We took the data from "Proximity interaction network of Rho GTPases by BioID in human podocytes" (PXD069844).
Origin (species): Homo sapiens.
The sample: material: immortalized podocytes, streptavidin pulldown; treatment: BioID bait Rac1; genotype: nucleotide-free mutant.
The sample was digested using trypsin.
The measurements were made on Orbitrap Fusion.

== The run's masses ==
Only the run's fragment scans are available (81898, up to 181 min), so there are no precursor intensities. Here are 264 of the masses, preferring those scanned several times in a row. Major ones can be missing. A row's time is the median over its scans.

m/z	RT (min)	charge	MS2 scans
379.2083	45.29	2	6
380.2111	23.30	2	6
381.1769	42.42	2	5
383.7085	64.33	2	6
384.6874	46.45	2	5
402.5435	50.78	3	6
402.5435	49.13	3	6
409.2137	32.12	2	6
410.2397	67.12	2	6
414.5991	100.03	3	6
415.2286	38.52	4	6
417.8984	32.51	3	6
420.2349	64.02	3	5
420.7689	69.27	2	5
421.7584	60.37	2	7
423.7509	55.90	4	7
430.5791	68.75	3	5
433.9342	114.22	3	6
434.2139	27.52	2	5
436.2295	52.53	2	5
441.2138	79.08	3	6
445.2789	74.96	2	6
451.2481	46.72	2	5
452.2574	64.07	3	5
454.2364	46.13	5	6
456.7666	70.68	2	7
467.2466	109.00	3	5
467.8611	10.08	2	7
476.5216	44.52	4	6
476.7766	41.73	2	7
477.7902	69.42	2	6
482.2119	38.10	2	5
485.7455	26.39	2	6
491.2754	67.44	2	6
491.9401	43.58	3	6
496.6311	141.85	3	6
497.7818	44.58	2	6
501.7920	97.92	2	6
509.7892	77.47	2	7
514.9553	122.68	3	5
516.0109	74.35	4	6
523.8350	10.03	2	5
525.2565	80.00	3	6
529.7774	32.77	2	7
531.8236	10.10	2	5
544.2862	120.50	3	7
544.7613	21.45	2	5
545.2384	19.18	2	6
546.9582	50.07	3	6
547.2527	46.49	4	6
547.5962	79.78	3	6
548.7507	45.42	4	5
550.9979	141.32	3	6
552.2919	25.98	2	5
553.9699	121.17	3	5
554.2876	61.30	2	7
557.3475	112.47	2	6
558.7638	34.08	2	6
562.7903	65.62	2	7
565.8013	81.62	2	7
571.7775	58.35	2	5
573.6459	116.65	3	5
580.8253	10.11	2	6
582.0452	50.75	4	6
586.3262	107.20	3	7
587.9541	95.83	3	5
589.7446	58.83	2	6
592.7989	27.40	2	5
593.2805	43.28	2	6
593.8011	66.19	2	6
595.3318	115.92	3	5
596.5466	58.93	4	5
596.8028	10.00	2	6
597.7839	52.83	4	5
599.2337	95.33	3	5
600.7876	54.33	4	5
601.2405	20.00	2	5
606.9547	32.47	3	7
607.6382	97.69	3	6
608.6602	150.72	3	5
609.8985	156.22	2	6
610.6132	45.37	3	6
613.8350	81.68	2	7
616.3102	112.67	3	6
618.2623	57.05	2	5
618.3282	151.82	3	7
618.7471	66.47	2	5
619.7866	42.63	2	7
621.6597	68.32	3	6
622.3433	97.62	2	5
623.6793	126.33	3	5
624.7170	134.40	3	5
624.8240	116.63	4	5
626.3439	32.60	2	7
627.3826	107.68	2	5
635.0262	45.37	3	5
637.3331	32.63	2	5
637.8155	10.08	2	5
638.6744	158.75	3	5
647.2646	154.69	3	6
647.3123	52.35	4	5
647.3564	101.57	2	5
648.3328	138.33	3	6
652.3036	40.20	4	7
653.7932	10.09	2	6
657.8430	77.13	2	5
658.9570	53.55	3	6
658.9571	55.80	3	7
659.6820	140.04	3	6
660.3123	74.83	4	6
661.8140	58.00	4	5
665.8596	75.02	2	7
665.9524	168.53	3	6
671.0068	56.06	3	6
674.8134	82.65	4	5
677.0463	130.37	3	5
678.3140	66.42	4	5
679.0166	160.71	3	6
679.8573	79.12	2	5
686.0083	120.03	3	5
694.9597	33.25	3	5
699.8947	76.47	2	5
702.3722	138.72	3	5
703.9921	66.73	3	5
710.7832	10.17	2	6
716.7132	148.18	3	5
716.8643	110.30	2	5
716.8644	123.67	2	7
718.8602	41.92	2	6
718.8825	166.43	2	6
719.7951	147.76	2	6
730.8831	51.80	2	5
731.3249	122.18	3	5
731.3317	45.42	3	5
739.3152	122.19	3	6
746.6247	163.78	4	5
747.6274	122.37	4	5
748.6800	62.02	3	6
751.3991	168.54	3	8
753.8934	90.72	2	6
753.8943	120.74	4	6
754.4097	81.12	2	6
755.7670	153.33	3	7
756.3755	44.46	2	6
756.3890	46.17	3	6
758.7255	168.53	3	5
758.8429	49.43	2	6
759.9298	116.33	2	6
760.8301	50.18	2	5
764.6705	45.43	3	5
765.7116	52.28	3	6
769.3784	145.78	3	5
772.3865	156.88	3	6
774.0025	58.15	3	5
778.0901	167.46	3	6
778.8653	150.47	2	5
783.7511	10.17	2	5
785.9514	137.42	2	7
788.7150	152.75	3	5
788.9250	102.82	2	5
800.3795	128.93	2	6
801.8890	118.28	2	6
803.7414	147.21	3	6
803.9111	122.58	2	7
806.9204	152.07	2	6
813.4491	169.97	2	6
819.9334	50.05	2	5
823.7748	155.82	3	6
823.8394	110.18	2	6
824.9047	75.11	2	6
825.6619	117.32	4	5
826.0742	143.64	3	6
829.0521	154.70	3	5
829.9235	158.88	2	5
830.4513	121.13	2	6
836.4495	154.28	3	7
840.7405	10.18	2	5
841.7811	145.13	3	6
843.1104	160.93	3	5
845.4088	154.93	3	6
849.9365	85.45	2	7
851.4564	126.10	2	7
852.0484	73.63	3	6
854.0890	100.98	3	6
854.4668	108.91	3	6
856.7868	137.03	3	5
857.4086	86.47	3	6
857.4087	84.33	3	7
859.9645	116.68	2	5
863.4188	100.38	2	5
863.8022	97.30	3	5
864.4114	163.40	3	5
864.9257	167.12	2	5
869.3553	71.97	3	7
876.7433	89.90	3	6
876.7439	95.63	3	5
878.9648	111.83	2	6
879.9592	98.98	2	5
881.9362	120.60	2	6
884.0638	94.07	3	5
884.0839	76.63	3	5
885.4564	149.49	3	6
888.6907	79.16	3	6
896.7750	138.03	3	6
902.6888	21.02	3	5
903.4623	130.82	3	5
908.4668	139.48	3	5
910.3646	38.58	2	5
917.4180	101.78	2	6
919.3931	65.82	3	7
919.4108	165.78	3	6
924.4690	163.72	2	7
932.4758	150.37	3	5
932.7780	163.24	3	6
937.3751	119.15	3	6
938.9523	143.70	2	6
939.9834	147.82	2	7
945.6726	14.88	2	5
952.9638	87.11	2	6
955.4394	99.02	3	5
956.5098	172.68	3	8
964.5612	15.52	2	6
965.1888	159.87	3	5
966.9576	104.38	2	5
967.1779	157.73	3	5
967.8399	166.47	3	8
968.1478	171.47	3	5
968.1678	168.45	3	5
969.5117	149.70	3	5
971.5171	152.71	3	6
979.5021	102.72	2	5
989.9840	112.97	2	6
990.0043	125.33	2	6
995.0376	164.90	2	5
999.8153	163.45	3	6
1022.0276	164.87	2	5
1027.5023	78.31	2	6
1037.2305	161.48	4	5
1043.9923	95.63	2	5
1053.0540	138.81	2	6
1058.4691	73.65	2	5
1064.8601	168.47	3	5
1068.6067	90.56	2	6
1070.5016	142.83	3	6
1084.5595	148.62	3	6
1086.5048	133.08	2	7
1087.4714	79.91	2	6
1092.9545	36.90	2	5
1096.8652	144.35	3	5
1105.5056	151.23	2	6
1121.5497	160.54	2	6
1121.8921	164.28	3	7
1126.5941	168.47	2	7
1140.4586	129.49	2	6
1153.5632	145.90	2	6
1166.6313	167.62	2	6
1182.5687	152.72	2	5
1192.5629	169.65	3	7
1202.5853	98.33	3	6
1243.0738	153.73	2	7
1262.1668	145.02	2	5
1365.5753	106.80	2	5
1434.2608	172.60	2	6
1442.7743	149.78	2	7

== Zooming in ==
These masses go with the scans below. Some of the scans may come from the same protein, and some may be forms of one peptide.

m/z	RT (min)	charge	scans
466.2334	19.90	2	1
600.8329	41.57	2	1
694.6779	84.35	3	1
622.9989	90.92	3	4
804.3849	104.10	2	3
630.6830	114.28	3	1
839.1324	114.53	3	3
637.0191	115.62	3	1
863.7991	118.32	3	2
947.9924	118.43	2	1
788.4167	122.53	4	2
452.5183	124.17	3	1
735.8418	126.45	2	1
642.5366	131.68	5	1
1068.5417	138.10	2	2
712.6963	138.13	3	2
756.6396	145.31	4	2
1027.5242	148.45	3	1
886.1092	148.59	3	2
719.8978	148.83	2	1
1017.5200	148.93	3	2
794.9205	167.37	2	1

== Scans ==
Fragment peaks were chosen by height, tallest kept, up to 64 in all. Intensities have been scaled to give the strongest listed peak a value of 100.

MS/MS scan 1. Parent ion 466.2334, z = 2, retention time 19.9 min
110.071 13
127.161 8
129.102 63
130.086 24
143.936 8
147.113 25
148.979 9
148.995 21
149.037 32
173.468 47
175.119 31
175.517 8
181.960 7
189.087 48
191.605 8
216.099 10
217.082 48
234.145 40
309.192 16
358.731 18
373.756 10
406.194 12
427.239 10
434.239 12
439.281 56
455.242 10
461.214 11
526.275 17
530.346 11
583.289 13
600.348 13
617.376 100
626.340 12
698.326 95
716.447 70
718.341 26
Interpreted peaks:
* 147.11 = y1 +K
* 234.15 = y2 +S
* 406.19 = y4 +GD
* 455.24 = b4
* 526.28 = b5 +A
* 583.29 = b6 +G
* 698.33 = b7 +D
* 129.10 = y1-H2O
* 130.09 = y1-NH3
* 427.24 = a4
Best candidate: (+27.99)-RGNVAGDSK (toss-up)

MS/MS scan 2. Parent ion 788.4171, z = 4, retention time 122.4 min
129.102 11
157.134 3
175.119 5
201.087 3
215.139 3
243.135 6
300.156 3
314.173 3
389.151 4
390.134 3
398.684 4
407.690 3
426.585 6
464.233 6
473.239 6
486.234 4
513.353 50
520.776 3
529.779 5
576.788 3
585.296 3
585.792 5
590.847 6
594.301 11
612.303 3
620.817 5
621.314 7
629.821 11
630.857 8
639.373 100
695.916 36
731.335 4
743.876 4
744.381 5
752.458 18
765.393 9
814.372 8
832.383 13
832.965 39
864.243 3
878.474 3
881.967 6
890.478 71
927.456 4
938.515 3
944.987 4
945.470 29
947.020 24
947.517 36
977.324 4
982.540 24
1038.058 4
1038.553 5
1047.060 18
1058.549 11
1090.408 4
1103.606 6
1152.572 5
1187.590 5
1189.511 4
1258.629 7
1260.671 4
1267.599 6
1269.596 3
Interpreted peaks:
* 175.12 = y1 +R
* 513.35 = y4 +KPL
* 590.85 = y10 2+
* 639.37 = y11 2+ +P
* 426.59 = y11 3+
* 695.92 = y12 2+ +L
* 752.46 = y13 2+ +I
* 832.97 = y14 2+ +C(+58.01)
* 890.48 = y15 2+ +D
* 947.02 = y16 2+ +L
* 982.54 = y17 2+ +A
* 1047.06 = y18 2+ +E
* 1103.61 = y19 2+ +L
* 486.23 = b5
* 731.34 = b8 +SGT
* 832.38 = b9 +T
* 945.47 = b10 +L
* 473.24 = b10 2+
* 1058.55 = b11 +L
* 529.78 = b11 2+
* 1187.59 = b12 +E
* 594.30 = b12 2+
* 1258.63 = b13 +A
* 629.82 = b13 2+
* 743.88 = b15 2+ +LD
* 630.86 = y11-NH3 2+
* 881.97 = y15-NH3 2+
* 938.52 = y16-NH3 2+
* 1038.06 = y18-H2O 2+
* 1038.55 = y18-NH3 2+
* 814.37 = b9-H2O
* 407.69 = b9-H2O 2+
* 927.46 = b10-H2O
* 464.23 = b10-H2O 2+
* 520.78 = b11-H2O 2+
* 585.30 = b12-H2O 2+
* 585.79 = b12-NH3 2+
* 620.82 = b13-H2O 2+
* 201.09 = int(EA)
* 215.14 = int(TL)
* 243.14 = int(LE)
* 300.16 = int(ALD)
* 314.17 = int(LEA)
* 390.13 = int(LDC(+58.01))
* 621.31 = b13-H2O 2+ iso1
* 744.38 = b15 2+ iso1
* 947.52 = y16 2+ iso1
Best candidate: KDGNASGTTLLEALDC(+58.01)ILPPTRPTDKPLR (near certain)

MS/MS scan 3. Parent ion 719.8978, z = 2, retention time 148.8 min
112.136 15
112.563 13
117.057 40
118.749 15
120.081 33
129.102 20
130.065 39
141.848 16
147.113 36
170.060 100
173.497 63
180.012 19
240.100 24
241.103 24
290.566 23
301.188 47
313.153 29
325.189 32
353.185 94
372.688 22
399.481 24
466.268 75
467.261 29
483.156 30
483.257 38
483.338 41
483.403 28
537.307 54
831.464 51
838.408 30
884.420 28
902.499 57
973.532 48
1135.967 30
Interpreted peaks:
* 147.11 = y1 +K
* 831.46 = y8
* 902.50 = y9 +A
* 973.53 = y10 +A
* 240.10 = b2 +(-17.03)-QQ
* 353.19 = b3 +I
* 466.27 = b4 +L
* 537.31 = b5 +A
* 129.10 = y1-H2O
* 325.19 = a3
Best candidate: (-17.03)-QQILAAISELNAGK (very likely)

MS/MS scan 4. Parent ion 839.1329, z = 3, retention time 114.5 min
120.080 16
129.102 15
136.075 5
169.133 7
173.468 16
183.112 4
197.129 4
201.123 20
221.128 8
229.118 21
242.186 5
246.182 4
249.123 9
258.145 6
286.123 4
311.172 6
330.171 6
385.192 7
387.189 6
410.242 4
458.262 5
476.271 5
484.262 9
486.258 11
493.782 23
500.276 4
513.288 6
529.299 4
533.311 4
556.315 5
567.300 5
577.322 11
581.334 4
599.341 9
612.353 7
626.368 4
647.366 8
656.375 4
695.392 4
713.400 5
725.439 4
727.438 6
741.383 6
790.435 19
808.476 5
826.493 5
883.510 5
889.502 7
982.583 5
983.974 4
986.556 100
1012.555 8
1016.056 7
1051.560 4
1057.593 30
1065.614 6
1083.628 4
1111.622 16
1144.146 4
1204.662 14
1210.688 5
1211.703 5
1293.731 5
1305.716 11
Interpreted peaks:
* 246.18 = y2 +VK
* 476.27 = y4 +TE
* 577.32 = y5 +T
* 790.44 = y7 +NV
* 889.50 = y8 +V
* 986.56 = y9 +P
* 493.78 = y9 2+
* 1057.59 = y10 +A
* 529.30 = y10 2+
* 1204.66 = y11 +F
* 1305.72 = y12 +T
* 1144.15 = y22 2+
* 229.12 = b2 +VE
* 330.17 = b3 +T
* 387.19 = b4 +G
* 486.26 = b5 +V
* 599.34 = b6 +L
* 727.44 = b7 +K
* 1012.56 = b10 +PGM
* 1111.62 = b11 +V
* 556.32 = b11 2+
* 1210.69 = b12 +V
* 656.38 = b13 2+ +T
* 129.10 = y1-H2O
* 458.26 = y4-H2O
* 581.33 = b6-H2O
* 1293.73 = b13-H2O
* 647.37 = b13-H2O 2+
* 201.12 = a2
* 1083.63 = a11
* 169.13 = int(PV-CO)
* 197.13 = int(PV)
* 221.13 = int(TF-CO)
* 242.19 = int(LK)
* 249.12 = int(TF)
* 258.15 = int(TGV)
* 286.12 = int(PGM)
* 311.17 = int(PVN)
* 385.19 = int(PGMV)
* 410.24 = int(PVNV)
* 484.26 = int(PGMVV)
* 120.08 = F immonium
Best candidate: VETGVLKPGMVVTFAPVNVTTEVK (near certain)

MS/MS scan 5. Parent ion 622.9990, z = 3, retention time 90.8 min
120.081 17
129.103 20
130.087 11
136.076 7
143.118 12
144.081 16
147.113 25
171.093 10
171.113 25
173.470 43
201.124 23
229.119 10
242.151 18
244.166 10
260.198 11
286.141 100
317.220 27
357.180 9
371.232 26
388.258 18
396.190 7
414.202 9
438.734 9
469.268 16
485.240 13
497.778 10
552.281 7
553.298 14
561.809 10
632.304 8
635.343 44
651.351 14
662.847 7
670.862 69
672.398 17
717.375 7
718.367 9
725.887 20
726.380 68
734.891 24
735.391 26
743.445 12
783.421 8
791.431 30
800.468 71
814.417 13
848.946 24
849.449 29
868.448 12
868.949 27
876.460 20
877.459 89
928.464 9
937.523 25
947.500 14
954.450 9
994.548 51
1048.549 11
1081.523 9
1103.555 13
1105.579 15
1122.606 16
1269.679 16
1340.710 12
Interpreted peaks:
* 147.11 = y1 +K
* 260.20 = y2 +L
* 317.22 = y3 +G
* 388.26 = y4 +A
* 743.45 = y8
* 800.47 = y9 +G
* 937.52 = y10 +H
* 469.27 = y10 2+
* 994.55 = y11 +G
* 497.78 = y11 2+
* 1122.61 = y12 +Q
* 561.81 = y12 2+
* 1269.68 = y13 +F
* 635.34 = y13 2+
* 1340.71 = y14 +A
* 670.86 = y14 2+
* 734.89 = y15 2+ +Q
* 791.43 = y16 2+ +L
* 848.95 = y17 2+ +D
* 877.46 = y18 2+ +G
* 171.11 = b2 +IG
* 286.14 = b3 +D
* 129.10 = y1-H2O
* 130.09 = y1-NH3
* 371.23 = y4-NH3
* 1105.58 = y12-NH3
* 553.30 = y12-NH3 2+
* 726.38 = y15-NH3 2+
* 868.45 = y18-H2O 2+
* 868.95 = y18-NH3 2+
* 143.12 = a2
* 201.12 = int(DL-CO)
* 229.12 = int(DL)
* 242.15 = int(LQ)
* 357.18 = int(DLQ)
* 414.20 = int(GDLQ)
* 120.08 = F immonium
* 735.39 = y15 2+ iso1
* 849.45 = y17 2+ iso1
Best candidate: IGDLQAFQGHGAGNLAGLK (near certain)

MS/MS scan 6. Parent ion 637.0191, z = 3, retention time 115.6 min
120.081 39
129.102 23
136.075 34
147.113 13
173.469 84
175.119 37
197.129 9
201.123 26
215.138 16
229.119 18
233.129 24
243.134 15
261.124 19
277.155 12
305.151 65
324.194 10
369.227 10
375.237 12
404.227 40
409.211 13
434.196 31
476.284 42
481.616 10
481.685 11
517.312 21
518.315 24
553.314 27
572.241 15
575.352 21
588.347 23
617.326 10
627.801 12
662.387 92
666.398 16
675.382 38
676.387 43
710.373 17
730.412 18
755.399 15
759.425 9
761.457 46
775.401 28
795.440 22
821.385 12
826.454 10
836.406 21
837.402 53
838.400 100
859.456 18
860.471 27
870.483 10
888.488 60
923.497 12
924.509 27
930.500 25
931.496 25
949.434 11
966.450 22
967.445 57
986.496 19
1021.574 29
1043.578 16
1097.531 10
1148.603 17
Interpreted peaks:
* 175.12 = y1 +R
* 375.24 = y3 +SL
* 476.28 = y4 +T
* 575.35 = y5 +V
* 662.39 = y6 +S
* 761.46 = y7 +V
* 924.51 = y8 +Y
* 1021.57 = y9 +P
* 775.40 = b6
* 888.49 = b7 +L
* 1148.60 = b9 +PY
* 870.48 = b7-H2O
* 859.46 = b15-NH3 2+
* 120.08 = F immonium
* 136.08 = Y immonium
Best candidate: KLQEFELPYVSVTSLR (near certain)

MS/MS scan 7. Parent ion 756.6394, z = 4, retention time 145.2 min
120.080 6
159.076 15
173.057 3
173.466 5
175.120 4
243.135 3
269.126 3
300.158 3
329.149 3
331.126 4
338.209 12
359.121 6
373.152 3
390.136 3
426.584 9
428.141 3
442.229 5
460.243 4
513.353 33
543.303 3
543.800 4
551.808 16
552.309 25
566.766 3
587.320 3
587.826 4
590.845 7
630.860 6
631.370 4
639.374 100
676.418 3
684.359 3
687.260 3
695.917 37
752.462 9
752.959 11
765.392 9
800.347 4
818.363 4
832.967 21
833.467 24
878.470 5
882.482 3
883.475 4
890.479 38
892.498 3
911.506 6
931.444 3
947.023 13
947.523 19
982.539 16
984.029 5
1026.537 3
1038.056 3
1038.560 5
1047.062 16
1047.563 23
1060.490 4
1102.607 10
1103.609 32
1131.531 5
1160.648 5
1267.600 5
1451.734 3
Relative to scan 2, the neutral mass is about 127.11 Da lighter. Shared peaks include scan 2's y12 2+, y13 2+, y14 2+, y15 2+, y16 2+, y17 2+, y18 2+ and y19 2+. Moved by the same mass: that scan's b5 to 359.12 (b4 here), b10 to 818.36 (b9 here), b11 to 931.44 (b10 here), b12 to 1060.49 (b11 here), b13 to 1131.53 (b12 here).
Interpreted peaks:
* 175.12 = y1 +R
* 513.35 = y4 +KPL
* 590.85 = y10 2+
* 639.37 = y11 2+ +P
* 426.58 = y11 3+
* 695.92 = y12 2+ +L
* 752.46 = y13 2+ +I
* 832.97 = y14 2+ +C(+58.01)
* 890.48 = y15 2+ +D
* 947.02 = y16 2+ +L
* 982.54 = y17 2+ +A
* 1047.06 = y18 2+ +E
* 1103.61 = y19 2+ +L
* 173.06 = b2 +DG
* 359.12 = b4 +N(+0.98)A
* 818.36 = b9
* 931.44 = b10 +L
* 1060.49 = b11 +E
* 1131.53 = b12 +A
* 630.86 = y11-NH3 2+
* 1038.06 = y18-H2O 2+
* 1038.56 = y18-NH3 2+
* 428.14 = b5-H2O
* 687.26 = b8-H2O
* 800.35 = b9-H2O
* 331.13 = a4
* 159.08 = int(AS)
* 243.14 = int(LE)
* 300.16 = int(ALD)
* 390.14 = int(LDC(+58.01))
* 442.23 = int(PTDK)
* 752.96 = y13 2+ iso1
* 833.47 = y14 2+ iso1
* 947.52 = y16 2+ iso1
* 1047.56 = y18 2+ iso1
Best candidate: DGN(+0.98)ASGTTLLEALDC(+58.01)ILPPTRPTDKPLR (very likely)

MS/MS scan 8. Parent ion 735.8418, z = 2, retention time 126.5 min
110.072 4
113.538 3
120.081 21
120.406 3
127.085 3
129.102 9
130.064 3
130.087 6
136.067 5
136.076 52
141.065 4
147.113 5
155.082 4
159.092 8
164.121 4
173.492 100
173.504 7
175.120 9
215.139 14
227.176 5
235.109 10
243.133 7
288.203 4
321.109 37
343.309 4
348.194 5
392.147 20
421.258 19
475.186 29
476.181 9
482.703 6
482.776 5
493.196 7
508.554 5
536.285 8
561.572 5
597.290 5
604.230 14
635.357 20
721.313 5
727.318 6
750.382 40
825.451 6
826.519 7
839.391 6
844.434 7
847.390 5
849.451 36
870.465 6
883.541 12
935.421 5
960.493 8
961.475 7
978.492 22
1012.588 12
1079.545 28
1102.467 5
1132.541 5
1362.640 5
Interpreted peaks:
* 175.12 = y1 +R
* 421.26 = y3 +FV
* 536.29 = y4 +D
* 635.36 = y5 +V
* 750.38 = y6 +D
* 849.45 = y7 +V
* 978.49 = y8 +E
* 1079.55 = y9 +T
* 321.11 = b2 +(+27.99)-EY
* 392.15 = b3 +A
* 493.20 = b4 +T
* 721.31 = b6 +EV
* 960.49 = y8-H2O
* 961.48 = y8-NH3
* 475.19 = b4-H2O
* 604.23 = b5-H2O
* 235.11 = int(YA)
* 120.08 = F immonium
* 136.08 = Y immonium
Best candidate: (+27.99)-EYATEVDVDFVR (very likely)

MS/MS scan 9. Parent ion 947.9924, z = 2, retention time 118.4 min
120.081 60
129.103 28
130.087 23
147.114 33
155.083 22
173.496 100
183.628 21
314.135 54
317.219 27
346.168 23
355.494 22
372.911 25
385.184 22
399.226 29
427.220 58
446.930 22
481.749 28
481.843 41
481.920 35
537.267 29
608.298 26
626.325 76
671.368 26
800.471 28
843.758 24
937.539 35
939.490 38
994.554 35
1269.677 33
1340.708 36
Relative to scan 5, this peptide measures about 28.00 Da heavier. The peaks in common include that scan's y1, y3, y9, y10, y11, y13 and y14. Shifted by that mass: scan 5's b3 to 314.14.
Interpreted peaks:
* 147.11 = y1 +K
* 317.22 = y3 +GL
* 800.47 = y9
* 937.54 = y10 +H
* 994.55 = y11 +G
* 1269.68 = y13 +FQ
* 1340.71 = y14 +A
* 314.14 = b3 +(+27.99)-IGD
* 427.22 = b4 +L
* 626.33 = b6 +QA
* 129.10 = y1-H2O
* 130.09 = y1-NH3
* 537.27 = b5-H2O
* 608.30 = b6-H2O
* 399.23 = a4
* 939.49 = precursor-NH3 2+
* 120.08 = F immonium
Best candidate: (+27.99)-IGDLQAFQGHGAGNLAGLK (very likely)

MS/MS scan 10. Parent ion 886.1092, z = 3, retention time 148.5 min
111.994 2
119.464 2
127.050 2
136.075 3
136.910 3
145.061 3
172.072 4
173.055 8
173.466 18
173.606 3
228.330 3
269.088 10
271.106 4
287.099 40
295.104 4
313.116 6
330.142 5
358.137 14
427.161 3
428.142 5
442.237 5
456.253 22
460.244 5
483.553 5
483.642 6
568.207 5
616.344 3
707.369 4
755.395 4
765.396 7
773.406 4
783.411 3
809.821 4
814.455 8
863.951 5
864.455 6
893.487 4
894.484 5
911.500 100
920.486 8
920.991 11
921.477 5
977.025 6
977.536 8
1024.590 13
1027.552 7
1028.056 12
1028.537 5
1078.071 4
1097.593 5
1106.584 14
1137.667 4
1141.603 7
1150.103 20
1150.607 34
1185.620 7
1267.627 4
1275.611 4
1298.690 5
Interpreted peaks:
* 460.24 = y4
* 616.34 = y5 +R
* 814.46 = y7 +PT
* 911.50 = y8 +P
* 456.25 = y8 2+
* 1024.59 = y9 +L
* 1137.67 = y10 +I
* 1298.69 = y11 +C(+58.01)
* 707.37 = y12 2+ +D
* 863.95 = y15 2+ +EAL
* 920.49 = y16 2+ +L
* 977.03 = y17 2+ +L
* 1027.55 = y18 2+ +T
* 1078.07 = y19 2+ +T
* 1106.58 = y20 2+ +G
* 1150.10 = y21 2+ +S
* 1185.62 = y22 2+ +A
* 173.06 = b2 +DG
* 287.10 = b3 +N
* 358.14 = b4 +A
* 442.24 = y4-H2O
* 893.49 = y8-H2O
* 894.48 = y8-NH3
* 755.40 = y13-NH3 2+
* 1097.59 = y20-H2O 2+
* 1141.60 = y21-NH3 2+
* 269.09 = b3-H2O
* 427.16 = b5-H2O
* 428.14 = b5-NH3
* 145.06 = a2
* 330.14 = a4
* 172.07 = int(GN)
* 864.46 = y15 2+ iso1
* 920.99 = y16 2+ iso1
* 1028.06 = y18 2+ iso1
* 1150.61 = y21 2+ iso1
Best candidate: DGNASGTTLLEALDC(+58.01)ILPPTRPTDK (near certain)

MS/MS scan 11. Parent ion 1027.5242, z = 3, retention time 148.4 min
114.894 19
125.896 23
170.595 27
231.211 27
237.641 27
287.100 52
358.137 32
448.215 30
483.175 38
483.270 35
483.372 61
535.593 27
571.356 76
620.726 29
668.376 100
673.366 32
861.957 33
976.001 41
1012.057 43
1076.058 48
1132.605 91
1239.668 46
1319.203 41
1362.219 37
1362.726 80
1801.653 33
Interpreted peaks:
* 571.36 = y4
* 668.38 = y11 2+
* 861.96 = y14 2+ +C(+58.01)IL
* 1076.06 = y18 2+
* 1132.61 = y19 2+ +L
* 1239.67 = y21 2+ +TL
* 1362.22 = y24 2+ +SGT
* 287.10 = b3 +DGN
* 358.14 = b4 +A
* 1362.73 = y24 2+ iso1
Best candidate: DGNASGTTLLEALDC(+58.01)ILPPTRPTDK(+58.01)PLR (long shot)

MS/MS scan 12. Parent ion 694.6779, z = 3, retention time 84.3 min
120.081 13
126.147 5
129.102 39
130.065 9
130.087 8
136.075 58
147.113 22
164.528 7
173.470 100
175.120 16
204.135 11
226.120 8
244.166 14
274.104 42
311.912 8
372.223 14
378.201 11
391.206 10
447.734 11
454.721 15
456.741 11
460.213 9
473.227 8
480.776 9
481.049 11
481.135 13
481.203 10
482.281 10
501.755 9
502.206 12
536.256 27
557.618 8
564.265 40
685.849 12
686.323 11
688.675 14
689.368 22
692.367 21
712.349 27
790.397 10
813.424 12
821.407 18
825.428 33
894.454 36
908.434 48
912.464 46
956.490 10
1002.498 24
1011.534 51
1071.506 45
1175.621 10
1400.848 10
Interpreted peaks:
* 147.11 = y1 +K
* 204.14 = y2 +G
* 378.20 = y4 +SS
* 564.27 = y6 +GE
* 692.37 = y7 +K
* 821.41 = y8 +E
* 908.43 = y9 +S
* 454.72 = y9 2+
* 1071.51 = y10 +Y
* 536.26 = y10 2+
* 685.85 = y13 2+ +ISV
* 502.21 = b4
* 712.35 = b6 +PL
* 825.43 = b7 +I
* 912.46 = b8 +S
* 456.74 = b8 2+
* 1011.53 = b9 +V
* 129.10 = y1-H2O
* 130.09 = y1-NH3
* 894.45 = b8-H2O
* 447.73 = b8-H2O 2+
* 688.68 = precursor-H2O 3+
* 274.10 = int(GES)
* 136.08 = Y immonium
Best candidate: (+42.01)-AC(+58.01)ARPLISVYSEKGESSGK (near certain)

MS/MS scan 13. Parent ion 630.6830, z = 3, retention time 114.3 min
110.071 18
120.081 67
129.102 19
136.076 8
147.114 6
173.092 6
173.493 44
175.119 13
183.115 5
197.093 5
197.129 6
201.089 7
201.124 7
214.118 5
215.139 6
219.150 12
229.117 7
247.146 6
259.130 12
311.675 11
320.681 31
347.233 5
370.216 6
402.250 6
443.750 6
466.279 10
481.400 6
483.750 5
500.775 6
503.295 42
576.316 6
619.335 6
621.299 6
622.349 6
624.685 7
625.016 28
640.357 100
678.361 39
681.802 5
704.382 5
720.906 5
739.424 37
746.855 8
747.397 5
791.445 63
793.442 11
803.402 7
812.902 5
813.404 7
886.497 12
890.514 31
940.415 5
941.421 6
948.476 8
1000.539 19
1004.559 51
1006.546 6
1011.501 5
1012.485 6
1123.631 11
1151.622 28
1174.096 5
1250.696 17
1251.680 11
Interpreted peaks:
* 175.12 = y1 +R
* 402.25 = y3 +NL
* 503.30 = y4 +T
* 640.36 = y5 +H
* 320.68 = y5 2+
* 739.42 = y6 +V
* 370.22 = y6 2+
* 886.50 = y7 +F
* 443.75 = y7 2+
* 1000.54 = y8 +N
* 500.78 = y8 2+
* 197.09 = b2 +(+27.99)-AP
* 466.28 = b4 +IR
* 678.36 = b6 +PD
* 791.45 = b7 +I
* 890.51 = b8 +V
* 1004.56 = b9 +N
* 1151.62 = b10 +F
* 576.32 = b10 2+
* 1250.70 = b11 +V
* 622.35 = y5-H2O
* 311.68 = y5-H2O 2+
* 704.38 = y12-NH3 2+
* 1123.63 = a10
* 624.69 = precursor-H2O 3+
* 625.02 = precursor-NH3 3+
* 201.12 = int(DI-CO)
* 214.12 = int(VN)
* 219.15 = int(FV-CO)
* 229.12 = int(DI)
* 247.15 = int(FV)
* 110.07 = H immonium
* 120.08 = F immonium
Best candidate: (+27.99)-APIRPDIVNFVHTNLR (likely)

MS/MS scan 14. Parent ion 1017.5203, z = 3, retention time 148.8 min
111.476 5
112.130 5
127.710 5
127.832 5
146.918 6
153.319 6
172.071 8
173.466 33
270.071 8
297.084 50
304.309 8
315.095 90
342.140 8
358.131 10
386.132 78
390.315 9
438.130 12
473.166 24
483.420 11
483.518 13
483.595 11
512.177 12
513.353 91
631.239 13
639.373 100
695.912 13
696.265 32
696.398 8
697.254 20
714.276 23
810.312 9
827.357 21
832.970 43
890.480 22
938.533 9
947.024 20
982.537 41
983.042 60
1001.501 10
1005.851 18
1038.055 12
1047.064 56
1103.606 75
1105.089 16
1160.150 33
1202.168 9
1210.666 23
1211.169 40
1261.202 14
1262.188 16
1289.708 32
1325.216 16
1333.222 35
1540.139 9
Compared with scan 7, the neutral mass is about 27.01 Da heavier. Shared peaks include scan 7's y11 2+, y12 2+, y14 2+, y15 2+, y16 2+, y17 2+, y18 2+ and y19 2+. Moved by the same mass: that scan's b4 to 386.13.
Interpreted peaks:
* 513.35 = y4
* 639.37 = y11 2+
* 695.91 = y12 2+ +L
* 832.97 = y14 2+ +C(+58.01)I
* 890.48 = y15 2+ +D
* 947.02 = y16 2+ +L
* 982.54 = y17 2+ +A
* 1047.06 = y18 2+ +E
* 1103.61 = y19 2+ +L
* 1160.15 = y20 2+ +L
* 1210.67 = y21 2+ +T
* 1261.20 = y22 2+ +T
* 1289.71 = y23 2+ +G
* 1333.22 = y24 2+ +S
* 315.10 = b3 +(+27.99)-DGN
* 386.13 = b4 +A
* 473.17 = b5 +S
* 631.24 = b7 +GT
* 1038.06 = y18-H2O 2+
* 1202.17 = y21-NH3 2+
* 297.08 = b3-H2O
* 512.18 = b6-H2O
* 714.28 = b8-H2O
* 827.36 = b9-H2O
* 172.07 = int(GN)
* 983.04 = y17 2+ iso1
* 1211.17 = y21 2+ iso1
Best candidate: (+27.99)-DGNASGTTLLEALDC(+58.01)ILPPTRPTDKPLR (very likely)

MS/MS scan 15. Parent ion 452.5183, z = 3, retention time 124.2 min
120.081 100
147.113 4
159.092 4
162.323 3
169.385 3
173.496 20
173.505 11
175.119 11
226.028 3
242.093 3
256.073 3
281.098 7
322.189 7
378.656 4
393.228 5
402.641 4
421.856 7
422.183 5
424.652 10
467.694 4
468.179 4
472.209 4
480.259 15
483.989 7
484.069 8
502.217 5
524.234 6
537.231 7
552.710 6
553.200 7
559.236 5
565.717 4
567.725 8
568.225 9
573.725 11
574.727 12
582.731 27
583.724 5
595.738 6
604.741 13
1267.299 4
Interpreted peaks:
* 175.12 = y1 +R
* 322.19 = y2 +F
* 393.23 = y3 +A
* 480.26 = y4 +S
* 467.69 = y7 2+ +WTE(+37.95)
* 524.23 = y8 2+ +I
* 604.74 = y9 2+ +C(+58.01)
* 595.74 = y9-H2O 2+
* 281.10 = a2
* 120.08 = F immonium
* 159.09 = W immonium
Best candidate: FC(+58.01)IWTESAFR, carrying a calcium ion in place of two protons (+37.947 Da) at an undetermined site (very likely)

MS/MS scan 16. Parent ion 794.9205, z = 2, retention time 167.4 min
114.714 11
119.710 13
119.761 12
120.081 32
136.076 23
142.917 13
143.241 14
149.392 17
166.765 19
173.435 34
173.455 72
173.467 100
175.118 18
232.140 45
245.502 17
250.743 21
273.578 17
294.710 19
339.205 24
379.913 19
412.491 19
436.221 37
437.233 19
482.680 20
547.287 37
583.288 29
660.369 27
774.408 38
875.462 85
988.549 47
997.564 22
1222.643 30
Interpreted peaks:
* 175.12 = y1 +R
* 232.14 = y2 +G
* 547.29 = y5 +SLD
* 660.37 = y6 +I
* 774.41 = y7 +N
* 875.46 = y8 +T
* 988.55 = y9 +L
* 1222.64 = y11 +SF
* 436.22 = b5-H2O
* 583.29 = b6-H2O
* 120.08 = F immonium
Best candidate: (-17.03)-QAALSFLTNISLDGR (near certain)

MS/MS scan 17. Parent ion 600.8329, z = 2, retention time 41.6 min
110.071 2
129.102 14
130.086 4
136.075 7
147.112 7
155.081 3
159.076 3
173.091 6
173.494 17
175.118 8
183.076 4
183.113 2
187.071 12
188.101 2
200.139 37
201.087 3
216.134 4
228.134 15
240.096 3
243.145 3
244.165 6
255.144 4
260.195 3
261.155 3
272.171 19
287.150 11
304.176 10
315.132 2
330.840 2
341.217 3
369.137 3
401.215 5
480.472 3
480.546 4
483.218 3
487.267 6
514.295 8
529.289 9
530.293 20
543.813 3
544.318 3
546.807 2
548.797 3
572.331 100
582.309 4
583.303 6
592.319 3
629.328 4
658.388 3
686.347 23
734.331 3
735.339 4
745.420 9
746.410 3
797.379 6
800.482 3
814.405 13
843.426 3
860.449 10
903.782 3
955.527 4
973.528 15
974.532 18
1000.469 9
Interpreted peaks:
* 147.11 = y1 +K
* 261.16 = y2 +N
* 530.29 = y5 +PTA
* 658.39 = y6 +K
* 745.42 = y7 +S
* 860.45 = y8 +D
* 973.53 = y9 +L
* 487.27 = y9 2+
* 543.81 = y10 2+ +I
* 228.13 = b2 +NI
* 341.22 = b3 +L
* 129.10 = y1-H2O
* 130.09 = y1-NH3
* 243.15 = y2-H2O
* 843.43 = y8-NH3
* 955.53 = y9-H2O
* 200.14 = a2
* 592.32 = precursor-NH3 2+
* 544.32 = y10 2+ iso1
* 974.53 = y9 iso1
Best candidate: NILDSKPTANK (near certain)
Another precursor seems to contribute: EAGEQGDIEPR/2 at m/z 600.78, with y1 175.12, b2 201.09, y2 272.17, y3 401.22, y4 514.30, y5 629.33, y6 686.35, y7 814.41, y9 1000.47

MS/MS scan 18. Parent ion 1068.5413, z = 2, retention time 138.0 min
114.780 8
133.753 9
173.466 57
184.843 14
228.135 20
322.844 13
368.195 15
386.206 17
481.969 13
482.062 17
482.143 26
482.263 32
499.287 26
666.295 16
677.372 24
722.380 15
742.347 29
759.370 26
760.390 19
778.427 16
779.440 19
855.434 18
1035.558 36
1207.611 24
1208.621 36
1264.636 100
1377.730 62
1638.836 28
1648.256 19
Interpreted peaks:
* 677.37 = y6
* 778.43 = y7 +T
* 1035.56 = y10 +GSL
* 1207.61 = y12 +GD
* 1264.64 = y13 +G
* 1377.73 = y14 +I
* 386.21 = b4
* 499.29 = b5 +L
* 759.37 = b7 +C(+58.01)V
* 368.20 = b4-H2O
* 482.26 = b5-NH3
* 742.35 = b7-NH3
* 855.43 = b8-NH3
* 228.14 = int(NL)
Best candidate: GITNLC(+58.01)VIGGDGSLTGANLFR (toss-up); or GITNLC(+58.01)VIGGDGSLTGANIFR (toss-up)
Leucine and isoleucine cannot be told apart here.

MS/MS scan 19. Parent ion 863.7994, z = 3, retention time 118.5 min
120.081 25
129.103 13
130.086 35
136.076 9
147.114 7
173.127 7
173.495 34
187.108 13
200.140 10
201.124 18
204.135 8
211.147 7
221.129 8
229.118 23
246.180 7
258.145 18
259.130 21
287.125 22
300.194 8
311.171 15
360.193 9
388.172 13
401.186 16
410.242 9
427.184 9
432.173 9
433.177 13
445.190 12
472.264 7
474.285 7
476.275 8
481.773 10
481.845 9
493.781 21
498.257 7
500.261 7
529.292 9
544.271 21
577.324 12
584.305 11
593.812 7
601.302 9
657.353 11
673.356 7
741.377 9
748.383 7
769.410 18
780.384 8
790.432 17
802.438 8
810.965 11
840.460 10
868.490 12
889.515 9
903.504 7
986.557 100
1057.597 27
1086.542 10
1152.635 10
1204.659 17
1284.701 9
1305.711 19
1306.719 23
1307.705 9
Interpreted peaks: none
Best candidate: no confident match

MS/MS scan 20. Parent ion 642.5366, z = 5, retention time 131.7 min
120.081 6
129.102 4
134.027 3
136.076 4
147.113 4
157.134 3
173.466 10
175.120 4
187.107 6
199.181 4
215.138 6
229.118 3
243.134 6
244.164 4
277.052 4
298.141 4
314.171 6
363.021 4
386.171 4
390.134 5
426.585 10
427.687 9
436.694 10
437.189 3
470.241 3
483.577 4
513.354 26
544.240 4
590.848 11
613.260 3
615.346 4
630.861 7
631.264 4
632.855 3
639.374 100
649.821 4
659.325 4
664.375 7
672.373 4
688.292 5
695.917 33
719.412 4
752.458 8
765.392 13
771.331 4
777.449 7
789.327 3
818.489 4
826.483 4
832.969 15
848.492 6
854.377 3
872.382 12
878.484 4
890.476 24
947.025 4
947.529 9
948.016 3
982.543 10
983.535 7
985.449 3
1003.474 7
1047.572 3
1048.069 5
Against scan 2, the neutral mass is about 58.01 Da heavier. The peaks in common include that scan's y11 2+, y11 3+, y12 2+, y13 2+, y14 2+, y15 2+, y16 2+ and y17 2+. Shifted by that mass: scan 2's b5 to 544.24, b10 to 1003.47.
Interpreted peaks:
* 175.12 = y1 +R
* 513.35 = y4 +KPL
* 826.48 = y7 +PTD
* 590.85 = y10 2+ +PTR
* 639.37 = y11 2+ +P
* 426.59 = y11 3+
* 695.92 = y12 2+ +L
* 752.46 = y13 2+ +I
* 832.97 = y14 2+ +C(+58.01)
* 890.48 = y15 2+ +D
* 947.03 = y16 2+ +L
* 982.54 = y17 2+ +A
* 544.24 = b5
* 688.29 = b7 +SG
* 1003.47 = b10 +TTL
* 630.86 = y11-NH3 2+
* 613.26 = b6-H2O
* 771.33 = b8-H2O
* 386.17 = b8-H2O 2+
* 872.38 = b9-H2O
* 436.69 = b9-H2O 2+
* 437.19 = b9-NH3 2+
* 649.82 = b13-H2O 2+
* 215.14 = int(TL)
* 229.12 = int(LD)
* 243.13 = int(LE)
* 277.05 = int(DC(+58.01))
* 314.17 = int(LEA)
* 390.13 = int(LDC(+58.01))
* 470.24 = int(RPTD)
* 947.53 = y16 2+ iso1
Best candidate: K(+58.01)DGNASGTTLLEALDC(+58.01)ILPPTRPTDKPLR (likely)

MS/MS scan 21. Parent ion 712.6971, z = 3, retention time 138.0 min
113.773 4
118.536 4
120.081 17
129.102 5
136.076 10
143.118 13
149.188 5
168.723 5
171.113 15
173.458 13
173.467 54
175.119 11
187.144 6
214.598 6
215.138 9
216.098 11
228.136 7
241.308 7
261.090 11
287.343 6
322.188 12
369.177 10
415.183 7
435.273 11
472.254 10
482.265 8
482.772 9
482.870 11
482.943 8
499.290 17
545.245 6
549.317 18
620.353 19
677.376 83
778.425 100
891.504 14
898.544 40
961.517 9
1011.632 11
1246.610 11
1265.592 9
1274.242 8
Interpreted peaks:
* 175.12 = y1 +R
* 322.19 = y2 +F
* 435.27 = y3 +L
* 549.32 = y4 +N
* 620.35 = y5 +A
* 677.38 = y6 +G
* 778.43 = y7 +T
* 891.50 = y8 +L
* 171.11 = b2 +GI
* 499.29 = b5 +TNL
* 961.52 = y9-NH3
* 1246.61 = y13-H2O
* 369.18 = b4-NH3
* 482.27 = b5-NH3
* 143.12 = a2
* 187.14 = int(IT-CO)
* 215.14 = int(IT)
* 216.10 = int(TN)
* 228.14 = int(NL)
* 261.09 = int(C(+58.01)V)
* 120.08 = F immonium
Best candidate: GITNLC(+58.01)VIGGDGSLTGANLFR (toss-up); or GITNLC(+58.01)VIGGDGSLTGANIFR (toss-up)
Leucine and isoleucine cannot be told apart here.

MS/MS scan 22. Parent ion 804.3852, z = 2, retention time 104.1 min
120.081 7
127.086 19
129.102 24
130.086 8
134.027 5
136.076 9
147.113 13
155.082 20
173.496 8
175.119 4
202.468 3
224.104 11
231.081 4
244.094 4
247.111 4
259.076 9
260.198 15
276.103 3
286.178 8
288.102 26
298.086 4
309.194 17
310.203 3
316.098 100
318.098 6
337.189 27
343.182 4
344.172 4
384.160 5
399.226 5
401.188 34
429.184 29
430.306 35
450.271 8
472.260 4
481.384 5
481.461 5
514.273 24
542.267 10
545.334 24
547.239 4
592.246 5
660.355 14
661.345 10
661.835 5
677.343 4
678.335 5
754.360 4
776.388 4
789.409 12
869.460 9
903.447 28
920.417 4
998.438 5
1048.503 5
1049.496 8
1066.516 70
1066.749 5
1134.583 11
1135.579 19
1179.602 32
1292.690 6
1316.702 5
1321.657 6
Interpreted peaks:
* 147.11 = y1 +K
* 260.20 = y2 +I
* 430.31 = y4 +GI
* 545.33 = y5 +N(+0.98)
* 660.36 = y6 +D
* 789.41 = y7 +E
* 903.45 = y8 +N
* 1066.52 = y9 +Y
* 1179.60 = y10 +I
* 1292.69 = y11 +I
* 155.08 = b2 +GP
* 316.10 = b3 +C(+58.01)
* 429.18 = b4 +I
* 542.27 = b5 +I
* 129.10 = y1-H2O
* 130.09 = y1-NH3
* 1048.50 = y9-H2O
* 1049.50 = y9-NH3
* 298.09 = b3-H2O
* 127.09 = a2
* 288.10 = a3
* 401.19 = a4
* 514.27 = a5
* 231.08 = int(PC(+58.01)-CO)
* 244.09 = int(NE)
* 259.08 = int(PC(+58.01))
* 399.23 = int(N(+0.98)GII)
* 136.08 = Y immonium
Best candidate: GPC(+58.01)IIYNEDN(+0.98)GIIK (near certain)

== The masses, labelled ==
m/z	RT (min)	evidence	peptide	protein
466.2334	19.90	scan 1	(+27.99)-RGNVAGDSK (uncertain)	EEF1A1 (or a close relative), if the peptide is right
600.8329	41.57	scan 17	NILDSKPTANK	CORO1C
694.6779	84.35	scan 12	(+42.01)-AC(+58.01)ARPLISVYSEKGESSGK	RPL4
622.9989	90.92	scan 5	IGDLQAFQGHGAGNLAGLK	SLC3A2
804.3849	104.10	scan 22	GPC(+58.01)IIYNEDN(+0.98)GIIK	RPL4
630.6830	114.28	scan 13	(+27.99)-APIRPDIVNFVHTNLR (uncertain)	RPL4, if the peptide is right
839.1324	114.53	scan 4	VETGVLKPGMVVTFAPVNVTTEVK	EEF1A1 (or a close relative)
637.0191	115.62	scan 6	KLQEFELPYVSVTSLR	SNX17
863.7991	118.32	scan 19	unlabelled	-
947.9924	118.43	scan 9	(+27.99)-IGDLQAFQGHGAGNLAGLK	SLC3A2
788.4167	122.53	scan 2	KDGNASGTTLLEALDC(+58.01)ILPPTRPTDKPLR	EEF1A1 (or a close relative)
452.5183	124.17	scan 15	FC(+58.01)IWTESAFR with a calcium ion in place of two protons (+37.947 Da); the site is not settled	RPL4
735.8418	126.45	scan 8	(+27.99)-EYATEVDVDFVR	AP2B1 (or a close relative)
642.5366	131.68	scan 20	K(+58.01)DGNASGTTLLEALDC(+58.01)ILPPTRPTDKPLR (uncertain)	EEF1A1 (or a close relative), if the peptide is right
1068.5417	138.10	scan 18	GITNLC(+58.01)VIGGDGSLTGANLFR (I or L uncertain)	PFKP (or a close relative)
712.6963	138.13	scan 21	GITNLC(+58.01)VIGGDGSLTGANLFR (I or L uncertain)	PFKP (or a close relative)
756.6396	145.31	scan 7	DGN(+0.98)ASGTTLLEALDC(+58.01)ILPPTRPTDKPLR	EEF1A1 (or a close relative)
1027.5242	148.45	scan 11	DGNASGTTLLEALDC(+58.01)ILPPTRPTDK(+58.01)PLR (only a guess)	EEF1A1 (or a close relative), if the peptide is right
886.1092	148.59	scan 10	DGNASGTTLLEALDC(+58.01)ILPPTRPTDK	EEF1A1 (or a close relative)
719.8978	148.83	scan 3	(-17.03)-QQILAAISELNAGK	ANKS6
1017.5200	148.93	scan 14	(+27.99)-DGNASGTTLLEALDC(+58.01)ILPPTRPTDKPLR	EEF1A1 (or a close relative)
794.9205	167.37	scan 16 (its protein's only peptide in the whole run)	(-17.03)-QAALSFLTNISLDGR	CABLES1 (rests on one peptide)

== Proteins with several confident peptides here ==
- Scans 2, 4, 7, 10 and 14: 4 peptides of Elongation factor 1-alpha 1 (EEF1A1, P68104). These scans cover residues 219-247 and 267-290 of its 462 residues. Each could also come from a close relative. Scans 1, 11 and 20 may belong here too.
- Scans 12, 15 and 22: 3 peptides of Large ribosomal subunit protein uL4 (RPL4, P36578). These scans cover residues 2-20, 206-219 and 249-258 of its 427 residues. Scan 13 may belong here too.